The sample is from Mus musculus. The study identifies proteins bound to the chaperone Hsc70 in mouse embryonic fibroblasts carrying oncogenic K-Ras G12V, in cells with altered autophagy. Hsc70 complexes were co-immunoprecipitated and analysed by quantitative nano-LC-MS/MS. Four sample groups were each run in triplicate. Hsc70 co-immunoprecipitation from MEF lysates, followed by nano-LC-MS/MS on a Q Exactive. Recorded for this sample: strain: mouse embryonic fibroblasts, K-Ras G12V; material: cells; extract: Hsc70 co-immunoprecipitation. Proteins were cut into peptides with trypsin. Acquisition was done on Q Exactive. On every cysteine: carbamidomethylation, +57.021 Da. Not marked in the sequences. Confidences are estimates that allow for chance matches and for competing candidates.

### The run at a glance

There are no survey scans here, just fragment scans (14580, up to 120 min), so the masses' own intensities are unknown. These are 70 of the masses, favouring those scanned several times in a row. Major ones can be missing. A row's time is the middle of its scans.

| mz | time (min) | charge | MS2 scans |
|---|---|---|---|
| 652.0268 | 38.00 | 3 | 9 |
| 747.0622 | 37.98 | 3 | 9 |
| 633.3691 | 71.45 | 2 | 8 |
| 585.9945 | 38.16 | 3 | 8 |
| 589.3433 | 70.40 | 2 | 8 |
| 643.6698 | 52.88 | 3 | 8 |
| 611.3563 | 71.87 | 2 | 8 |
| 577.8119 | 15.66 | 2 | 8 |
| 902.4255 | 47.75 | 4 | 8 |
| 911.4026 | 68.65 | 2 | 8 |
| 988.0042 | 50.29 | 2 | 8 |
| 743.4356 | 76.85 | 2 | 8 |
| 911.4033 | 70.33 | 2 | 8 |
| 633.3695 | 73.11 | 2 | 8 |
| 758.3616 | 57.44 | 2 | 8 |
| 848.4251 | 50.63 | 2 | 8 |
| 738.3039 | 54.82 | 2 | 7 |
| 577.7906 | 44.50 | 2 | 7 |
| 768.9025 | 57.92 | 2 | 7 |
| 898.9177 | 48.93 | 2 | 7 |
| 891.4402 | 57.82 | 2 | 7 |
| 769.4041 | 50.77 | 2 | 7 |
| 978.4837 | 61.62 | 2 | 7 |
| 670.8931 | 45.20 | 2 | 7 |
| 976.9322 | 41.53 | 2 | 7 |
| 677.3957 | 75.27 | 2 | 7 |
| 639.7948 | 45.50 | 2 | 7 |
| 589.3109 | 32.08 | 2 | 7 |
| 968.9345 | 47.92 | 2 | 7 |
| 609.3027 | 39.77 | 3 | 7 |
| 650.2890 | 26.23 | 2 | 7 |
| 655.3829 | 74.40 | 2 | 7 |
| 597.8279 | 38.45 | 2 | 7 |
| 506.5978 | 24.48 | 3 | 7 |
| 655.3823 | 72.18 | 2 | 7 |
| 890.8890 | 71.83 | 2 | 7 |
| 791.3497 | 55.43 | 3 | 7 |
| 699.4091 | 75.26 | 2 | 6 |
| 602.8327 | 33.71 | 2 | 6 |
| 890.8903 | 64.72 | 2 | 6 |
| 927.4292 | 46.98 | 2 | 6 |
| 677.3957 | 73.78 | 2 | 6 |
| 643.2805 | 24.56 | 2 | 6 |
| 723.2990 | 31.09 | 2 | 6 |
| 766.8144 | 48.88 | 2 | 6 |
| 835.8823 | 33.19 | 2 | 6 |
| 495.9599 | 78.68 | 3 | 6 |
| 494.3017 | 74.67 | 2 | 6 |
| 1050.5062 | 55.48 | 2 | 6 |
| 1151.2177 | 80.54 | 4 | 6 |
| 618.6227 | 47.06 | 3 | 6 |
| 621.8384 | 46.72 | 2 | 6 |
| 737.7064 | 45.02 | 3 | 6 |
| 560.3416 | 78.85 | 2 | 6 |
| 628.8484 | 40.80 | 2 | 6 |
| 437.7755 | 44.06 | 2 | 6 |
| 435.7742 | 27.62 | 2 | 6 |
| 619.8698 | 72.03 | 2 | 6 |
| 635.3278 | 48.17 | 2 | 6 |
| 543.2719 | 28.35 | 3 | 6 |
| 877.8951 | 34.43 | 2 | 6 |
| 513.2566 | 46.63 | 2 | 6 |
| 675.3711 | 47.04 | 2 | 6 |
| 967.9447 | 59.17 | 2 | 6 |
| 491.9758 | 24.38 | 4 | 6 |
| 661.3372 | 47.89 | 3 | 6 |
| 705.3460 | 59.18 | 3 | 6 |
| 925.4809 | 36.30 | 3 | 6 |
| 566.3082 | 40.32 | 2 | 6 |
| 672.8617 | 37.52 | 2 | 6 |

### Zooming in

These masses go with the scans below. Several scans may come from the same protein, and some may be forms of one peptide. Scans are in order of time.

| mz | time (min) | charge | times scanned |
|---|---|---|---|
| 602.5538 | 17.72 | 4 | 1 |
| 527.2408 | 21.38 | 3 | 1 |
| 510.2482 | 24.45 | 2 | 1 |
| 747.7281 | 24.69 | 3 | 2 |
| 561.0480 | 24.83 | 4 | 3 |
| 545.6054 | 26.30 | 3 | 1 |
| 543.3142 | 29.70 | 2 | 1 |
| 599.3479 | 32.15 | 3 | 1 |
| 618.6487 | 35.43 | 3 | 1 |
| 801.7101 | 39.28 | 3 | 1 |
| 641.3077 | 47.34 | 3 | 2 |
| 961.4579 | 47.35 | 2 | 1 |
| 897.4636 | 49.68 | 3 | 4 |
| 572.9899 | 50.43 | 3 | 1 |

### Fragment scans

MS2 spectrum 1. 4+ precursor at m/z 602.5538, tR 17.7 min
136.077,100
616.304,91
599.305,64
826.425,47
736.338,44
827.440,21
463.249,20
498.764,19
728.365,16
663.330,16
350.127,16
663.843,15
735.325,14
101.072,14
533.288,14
Interpreted peaks: 616.304 [y6]; 826.425 [y8]; 463.249 [b8²⁺]; 498.764 [b9²⁺]; 599.305 [b11²⁺]; 663.330 [b12²⁺]; 101.072 [imm Q]
Interpretation: RGREPLSEASNQQQPLPGGEEK
Confidence: 0.90
Alternative assignments: none
Source protein: Anillin (Anln, Q8K298)

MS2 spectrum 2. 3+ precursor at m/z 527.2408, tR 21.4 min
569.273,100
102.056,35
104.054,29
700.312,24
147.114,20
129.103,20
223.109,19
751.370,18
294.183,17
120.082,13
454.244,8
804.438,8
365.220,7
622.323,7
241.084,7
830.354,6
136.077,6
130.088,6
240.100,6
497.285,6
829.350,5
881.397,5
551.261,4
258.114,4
Interpreted peaks: 147.114 [y1]; 294.183 [y2]; 365.220 [y3]; 622.323 [y5]; 751.370 [y6]; 454.244 [b4]; 569.273 [b5]; 700.312 [b6]; 829.350 [b7]; 129.103 [y1-H2O]; 130.088 [y1-NH3]; 551.261 [b5-H2O]; 102.056 [imm E]; 104.054 [imm M]; 120.082 [imm F]
Interpretation: RPAEDMEEEQAFK
Confidence: 0.99
Alternative assignments: none
Source protein: Heterogeneous nuclear ribonucleoprotein K (Hnrnpk, P61979)

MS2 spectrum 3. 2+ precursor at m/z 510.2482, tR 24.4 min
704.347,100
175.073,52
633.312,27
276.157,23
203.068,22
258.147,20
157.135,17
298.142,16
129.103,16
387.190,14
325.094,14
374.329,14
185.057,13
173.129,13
Interpreted peaks: 276.157 [y2]; 633.312 [y5]; 704.347 [y6]; 203.068 [b2]; 387.190 [b4]; 129.103 [y1-H2O]; 258.147 [y2-H2O]; 185.057 [b2-H2O]; 298.142 [b3-H2O]; 175.073 [a2]
Interpretation: DSLAEVEEK
Confidence: 0.99
Alternative assignments: none
Source protein: Leucine-rich repeat flightless-interacting protein 1 (Lrrfip1, Q3UZ39)

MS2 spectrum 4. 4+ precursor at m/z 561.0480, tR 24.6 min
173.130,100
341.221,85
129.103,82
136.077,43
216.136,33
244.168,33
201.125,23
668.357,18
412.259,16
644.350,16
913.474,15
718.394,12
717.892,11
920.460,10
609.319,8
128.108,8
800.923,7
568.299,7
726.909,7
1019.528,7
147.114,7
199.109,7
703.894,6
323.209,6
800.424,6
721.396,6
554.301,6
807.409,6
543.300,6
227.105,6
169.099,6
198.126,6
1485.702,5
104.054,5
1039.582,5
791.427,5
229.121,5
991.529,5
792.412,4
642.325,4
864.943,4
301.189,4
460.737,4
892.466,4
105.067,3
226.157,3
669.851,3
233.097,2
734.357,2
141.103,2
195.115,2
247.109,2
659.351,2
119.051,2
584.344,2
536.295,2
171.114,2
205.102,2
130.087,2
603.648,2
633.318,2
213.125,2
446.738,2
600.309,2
Interpreted peaks: 147.114 [y1]; 244.168 [y2]; 341.221 [y3]; 171.114 [y3²⁺]; 412.259 [y4]; 543.300 [y5]; 644.350 [y6]; 807.409 [y7]; 721.396 [y13²⁺]; 864.943 [y16²⁺]; 913.474 [y17²⁺]; 609.319 [y17³⁺]; 201.125 [b2]; 800.424 [b8]; 668.357 [b13²⁺]; 717.892 [b14²⁺]; 129.103 [y1-H2O]; 130.087 [y1-NH3]; 226.157 [y2-H2O]; 323.209 [y3-H2O]; 791.427 [y15-H2O²⁺]; 659.351 [b13-H2O²⁺]; 173.130 [a2]; 141.103 [int AP-CO]; 169.099 [int AP]; 195.115 [int PP]; 198.126 [int SK-H2O]; 199.109 [int TP]; 205.102 [int TM-CO]; 216.136 [int SK]; 227.105 [int PE]; 233.097 [int TM]; 536.295 [int PRGPQ]; 104.054 [imm M]; 136.077 [imm Y]; 718.394 [b14²⁺ isotope]
Interpretation: SISKPEGTPRGPQVYTMAPPK
Confidence: 0.99
Alternative assignments: none

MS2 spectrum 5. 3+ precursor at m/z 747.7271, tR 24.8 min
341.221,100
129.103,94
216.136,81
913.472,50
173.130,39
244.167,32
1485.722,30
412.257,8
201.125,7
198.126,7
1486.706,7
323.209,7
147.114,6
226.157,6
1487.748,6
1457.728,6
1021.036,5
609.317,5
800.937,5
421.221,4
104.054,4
Same neutral mass as scan 4, at another charge and at about the same time. The peaks in common include that scan's b2, y1, y2, y3, y4 and y17²⁺.
Interpreted peaks: 147.114 [y1]; 244.167 [y2]; 341.221 [y3]; 412.257 [y4]; 913.472 [y17²⁺]; 1021.036 [y19²⁺]; 201.125 [b2]; 129.103 [y1-H2O]; 226.157 [y2-H2O]; 323.209 [y3-H2O]; 173.130 [a2]; 198.126 [int SK-H2O]; 216.136 [int SK]; 104.054 [imm M]
Interpretation: SISKPEGTPRGPQVYTMAPPK
Confidence: 0.90
Alternative assignments: none

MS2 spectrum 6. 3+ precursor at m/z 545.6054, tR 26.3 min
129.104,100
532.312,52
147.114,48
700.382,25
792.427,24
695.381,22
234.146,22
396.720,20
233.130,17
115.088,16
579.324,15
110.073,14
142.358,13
Interpreted peaks: 147.114 [y1]; 234.146 [y2]; 532.312 [y5]; 695.381 [y6]; 792.427 [y7]; 396.720 [y7²⁺]; 129.104 [y1-H2O]
Interpretation: EGDLKANDPYANLSK
Confidence: 0.90
Alternative assignments: none
Source protein: ATP-binding cassette sub-family F member 1 (Abcf1, Q6P542)

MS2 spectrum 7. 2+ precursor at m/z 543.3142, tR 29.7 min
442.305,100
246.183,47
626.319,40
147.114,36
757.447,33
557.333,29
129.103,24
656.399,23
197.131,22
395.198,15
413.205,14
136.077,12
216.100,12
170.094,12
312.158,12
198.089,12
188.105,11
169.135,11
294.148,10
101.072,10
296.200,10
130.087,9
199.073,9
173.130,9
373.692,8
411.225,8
Interpreted peaks: 147.114 [y1]; 246.183 [y2]; 442.305 [y4]; 557.333 [y5]; 656.399 [y6]; 757.447 [y7]; 216.100 [b2]; 129.103 [y1-H2O]; 130.087 [y1-NH3]; 198.089 [b2-H2O]; 199.073 [b2-NH3]; 312.158 [b3-NH3]; 413.205 [b4-NH3]; 626.319 [b6-H2O]; 101.072 [a1]; 188.105 [a2]; 169.135 [int PV-CO]; 197.131 [int PV]; 296.200 [int PVV]; 411.225 [int VDPV]
Interpretation: QSLTVDPVVK
Confidence: 0.99
Alternative assignments: none
Source protein: Heat shock 70 kDa protein 4 (Hspa4, Q61316)

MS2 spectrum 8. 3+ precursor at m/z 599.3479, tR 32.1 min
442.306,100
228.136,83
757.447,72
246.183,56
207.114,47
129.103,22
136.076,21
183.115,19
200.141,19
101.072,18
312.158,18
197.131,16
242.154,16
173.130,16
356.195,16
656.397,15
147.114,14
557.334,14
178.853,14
Against scan 7, the neutral mass is about 710.41 Da heavier. The peaks in common include scan 7's y1, y2, y4, y5, y6 and y7.
Interpreted peaks: 147.114 [y1]; 246.183 [y2]; 173.130 [y3²⁺]; 442.306 [y4]; 557.334 [y5]; 656.397 [y6]; 757.447 [y7]; 228.136 [b2]; 129.103 [y1-H2O]; 200.141 [a2]; 197.131 [int PV]; 242.154 [int LQ]; 312.158 [int VDP]; 356.195 [int NLQ]; 101.072 [imm Q]
Interpretation: LNLQNKQSLTVDPVVK
Confidence: 0.99
Alternative assignments: none
Source protein: Heat shock 70 kDa protein 4 (Hspa4, Q61316)

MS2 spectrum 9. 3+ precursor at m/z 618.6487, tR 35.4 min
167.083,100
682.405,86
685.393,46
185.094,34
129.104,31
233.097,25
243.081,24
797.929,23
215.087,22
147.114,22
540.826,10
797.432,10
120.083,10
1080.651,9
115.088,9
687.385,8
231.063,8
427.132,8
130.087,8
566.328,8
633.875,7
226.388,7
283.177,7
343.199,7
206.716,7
Interpreted peaks: 147.114 [y1]; 685.393 [y6]; 343.199 [y6²⁺]; 1080.651 [y10]; 540.826 [y10²⁺]; 633.875 [y12²⁺]; 682.405 [y13²⁺]; 797.432 [y15²⁺]; 129.104 [y1-H2O]; 130.087 [y1-NH3]; 243.081 [b2-H2O]; 233.097 [a2]; 167.083 [int PS-H2O]; 185.094 [int PS]; 231.063 [int DD]; 283.177 [int GPK]
Interpretation: EMDDPSVGPKIPQALEK
Confidence: 0.90
Alternative assignments: none
Source protein: Splicing factor 3B subunit 2 (Sf3b2, Q3UJB0)

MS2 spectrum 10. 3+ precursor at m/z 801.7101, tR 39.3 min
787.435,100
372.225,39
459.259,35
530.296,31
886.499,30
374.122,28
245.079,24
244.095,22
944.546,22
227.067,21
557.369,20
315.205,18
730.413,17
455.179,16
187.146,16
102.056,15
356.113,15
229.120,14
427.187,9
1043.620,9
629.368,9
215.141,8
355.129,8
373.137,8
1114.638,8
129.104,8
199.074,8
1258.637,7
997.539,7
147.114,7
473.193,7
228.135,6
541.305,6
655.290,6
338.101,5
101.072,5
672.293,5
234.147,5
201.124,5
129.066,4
Interpreted peaks: 147.114 [y1]; 315.205 [y3]; 372.225 [y4]; 459.259 [y5]; 530.296 [y6]; 629.368 [y7]; 730.413 [y8]; 787.435 [y9]; 886.499 [y10]; 1258.637 [y13]; 245.079 [b2]; 374.122 [b3]; 473.193 [b4]; 672.293 [b6]; 129.104 [y1-H2O]; 201.124 [y2-NH3]; 997.539 [y11-NH3]; 227.067 [b2-H2O]; 356.113 [b3-H2O]; 455.179 [b4-H2O]; 102.056 [a1]; 129.066 [int AG]; 228.135 [int VQ]; 229.120 [int EV]; 244.095 [int DQ]; 355.129 [int EDQ-H2O]; 373.137 [int EDQ]; 101.072 [imm Q]
Interpretation: EDEVQAGDTTVEDQVGTVASGPAK
Confidence: 0.99
Alternative assignments: none
Source protein: Leucine-rich repeat flightless-interacting protein 1 (Lrrfip1, Q3UZ39)

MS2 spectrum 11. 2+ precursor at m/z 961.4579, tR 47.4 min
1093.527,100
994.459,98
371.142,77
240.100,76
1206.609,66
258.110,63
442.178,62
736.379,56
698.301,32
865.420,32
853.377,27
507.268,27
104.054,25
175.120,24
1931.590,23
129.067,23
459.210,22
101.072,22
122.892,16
Interpreted peaks: 175.120 [y1]; 507.268 [y4]; 736.379 [y6]; 865.420 [y7]; 994.459 [y8]; 1093.527 [y9]; 1206.609 [y10]; 258.110 [b2]; 240.100 [b2-H2O]; 371.142 [b3-H2O]; 442.178 [b4-H2O]; 698.301 [b6-H2O]; 459.210 [int VEET]; 101.072 [imm Q]; 104.054 [imm M]
Interpretation: EQMAQQLVEETQGFQR
Confidence: 0.99
Alternative assignments: none
Source protein: Plectin (Plec, Q9QXS1)

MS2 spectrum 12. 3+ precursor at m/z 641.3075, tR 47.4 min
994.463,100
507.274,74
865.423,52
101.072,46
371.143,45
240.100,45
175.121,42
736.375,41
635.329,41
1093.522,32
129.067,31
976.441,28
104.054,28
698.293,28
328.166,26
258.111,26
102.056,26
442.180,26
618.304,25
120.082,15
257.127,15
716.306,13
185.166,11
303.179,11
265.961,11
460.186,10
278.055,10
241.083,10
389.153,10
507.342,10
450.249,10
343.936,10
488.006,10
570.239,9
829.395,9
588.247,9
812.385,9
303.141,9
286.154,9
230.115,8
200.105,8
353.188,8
Same neutral mass as scan 11, at another charge and at about the same time. The peaks in common include that scan's b2, y1, y4, y6, y7, y8 and y9.
Interpreted peaks: 175.121 [y1]; 303.179 [y2]; 450.249 [y3]; 507.274 [y4]; 635.329 [y5]; 736.375 [y6]; 865.423 [y7]; 994.463 [y8]; 1093.522 [y9]; 258.111 [b2]; 389.153 [b3]; 460.186 [b4]; 588.247 [b5]; 716.306 [b6]; 829.395 [b7]; 286.154 [y2-NH3]; 618.304 [y5-NH3]; 976.441 [y8-H2O]; 240.100 [b2-H2O]; 241.083 [b2-NH3]; 371.143 [b3-H2O]; 442.180 [b4-H2O]; 570.239 [b5-H2O]; 698.293 [b6-H2O]; 102.056 [a1]; 230.115 [a2]; 200.105 [int AQ]; 257.127 [int QQ]; 328.166 [int AQQ]; 101.072 [imm Q]; 104.054 [imm M]; 120.082 [imm F]
Interpretation: EQMAQQLVEETQGFQR
Confidence: 0.99
Alternative assignments: none
Source protein: Plectin (Plec, Q9QXS1)

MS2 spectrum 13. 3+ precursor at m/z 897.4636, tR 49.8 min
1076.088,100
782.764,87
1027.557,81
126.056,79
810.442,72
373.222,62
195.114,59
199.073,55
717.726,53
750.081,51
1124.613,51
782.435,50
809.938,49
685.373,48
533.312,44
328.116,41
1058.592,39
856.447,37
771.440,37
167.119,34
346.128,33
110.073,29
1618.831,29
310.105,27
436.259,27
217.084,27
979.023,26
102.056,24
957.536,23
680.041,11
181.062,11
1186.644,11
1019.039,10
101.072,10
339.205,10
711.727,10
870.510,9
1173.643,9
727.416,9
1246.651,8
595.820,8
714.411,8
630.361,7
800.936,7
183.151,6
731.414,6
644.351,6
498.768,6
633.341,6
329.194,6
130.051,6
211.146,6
Interpreted peaks: 373.222 [y3]; 714.411 [y6]; 771.440 [y7]; 870.510 [y8]; 957.536 [y9]; 1058.592 [y10]; 1186.644 [y11]; 809.938 [y15²⁺]; 979.023 [y18²⁺]; 1027.557 [y19²⁺]; 1076.088 [y20²⁺]; 1124.613 [y21²⁺]; 782.435 [y22³⁺]; 130.051 [b1]; 217.084 [b2]; 346.128 [b3]; 800.936 [y15-H2O²⁺]; 1019.039 [y19-NH3²⁺]; 199.073 [b2-H2O]; 328.116 [b3-H2O]; 102.056 [a1]; 167.119 [int PP-CO]; 183.151 [int PL-CO]; 195.114 [int PP]; 211.146 [int PL]; 339.205 [int PLQ]; 436.259 [int PPLQ]; 533.312 [int PPPLQ]; 630.361 [int PPPPLQ]; 101.072 [imm Q]; 110.073 [imm H]; 782.764 [y22³⁺ isotope]; 810.442 [y15²⁺ isotope]
Interpretation: [Acetyl]-SSEPPPPPLQPPTHQTSVGLLDTPR
Confidence: 0.99
Alternative assignments: none
Source protein: Calcium-regulated heat stable protein 1 (Carhsp1, Q9CR86)

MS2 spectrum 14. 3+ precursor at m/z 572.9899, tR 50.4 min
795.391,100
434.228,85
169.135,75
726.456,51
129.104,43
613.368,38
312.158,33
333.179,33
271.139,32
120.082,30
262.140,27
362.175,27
Interpreted peaks: 262.140 [y2]; 333.179 [y3]; 434.228 [y4]; 795.391 [y7]; 271.139 [b3]; 613.368 [b6]; 726.456 [b7]; 129.104 [y1-H2O]; 312.158 [int PVD]; 362.175 [int VDF]; 120.082 [imm F]
Interpretation: NGVKITLPVDFVTADK
Confidence: 0.90
Alternative assignments: none
Source protein: Phosphoglycerate kinase 1 (Pgk1, P09411)

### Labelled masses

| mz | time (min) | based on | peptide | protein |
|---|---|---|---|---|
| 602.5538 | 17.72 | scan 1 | RGREPLSEASNQQQPLPGGEEK | Anln |
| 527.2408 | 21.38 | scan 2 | RPAEDMEEEQAFK | Hnrnpk |
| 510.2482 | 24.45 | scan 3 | DSLAEVEEK | Lrrfip1 |
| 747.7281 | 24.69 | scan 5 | SISKPEGTPRGPQVYTMAPPK | - |
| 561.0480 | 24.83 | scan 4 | SISKPEGTPRGPQVYTMAPPK | - |
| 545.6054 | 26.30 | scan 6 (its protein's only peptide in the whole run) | EGDLKANDPYANLSK | Abcf1 (rests on one peptide) |
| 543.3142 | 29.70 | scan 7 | QSLTVDPVVK | Hspa4 |
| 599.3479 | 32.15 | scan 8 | LNLQNKQSLTVDPVVK | Hspa4 |
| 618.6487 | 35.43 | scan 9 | EMDDPSVGPKIPQALEK | Sf3b2 |
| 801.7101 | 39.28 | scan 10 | EDEVQAGDTTVEDQVGTVASGPAK | Lrrfip1 |
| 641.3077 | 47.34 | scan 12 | EQMAQQLVEETQGFQR | Plec |
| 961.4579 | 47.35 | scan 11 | EQMAQQLVEETQGFQR | Plec |
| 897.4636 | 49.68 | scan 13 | [Acetyl]-SSEPPPPPLQPPTHQTSVGLLDTPR | Carhsp1 |
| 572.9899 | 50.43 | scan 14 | NGVKITLPVDFVTADK | Pgk1 |

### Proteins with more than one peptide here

- Scans 3 and 10: 2 peptides of Leucine-rich repeat flightless-interacting protein 1 (Lrrfip1, Q3UZ39). These scans cover residues 106-114 and 409-432 of its 729 residues.
- Scans 7 and 8: 2 peptides of Heat shock 70 kDa protein 4 (Hspa4, Q61316). These scans cover residues 750-765 of its 841 residues.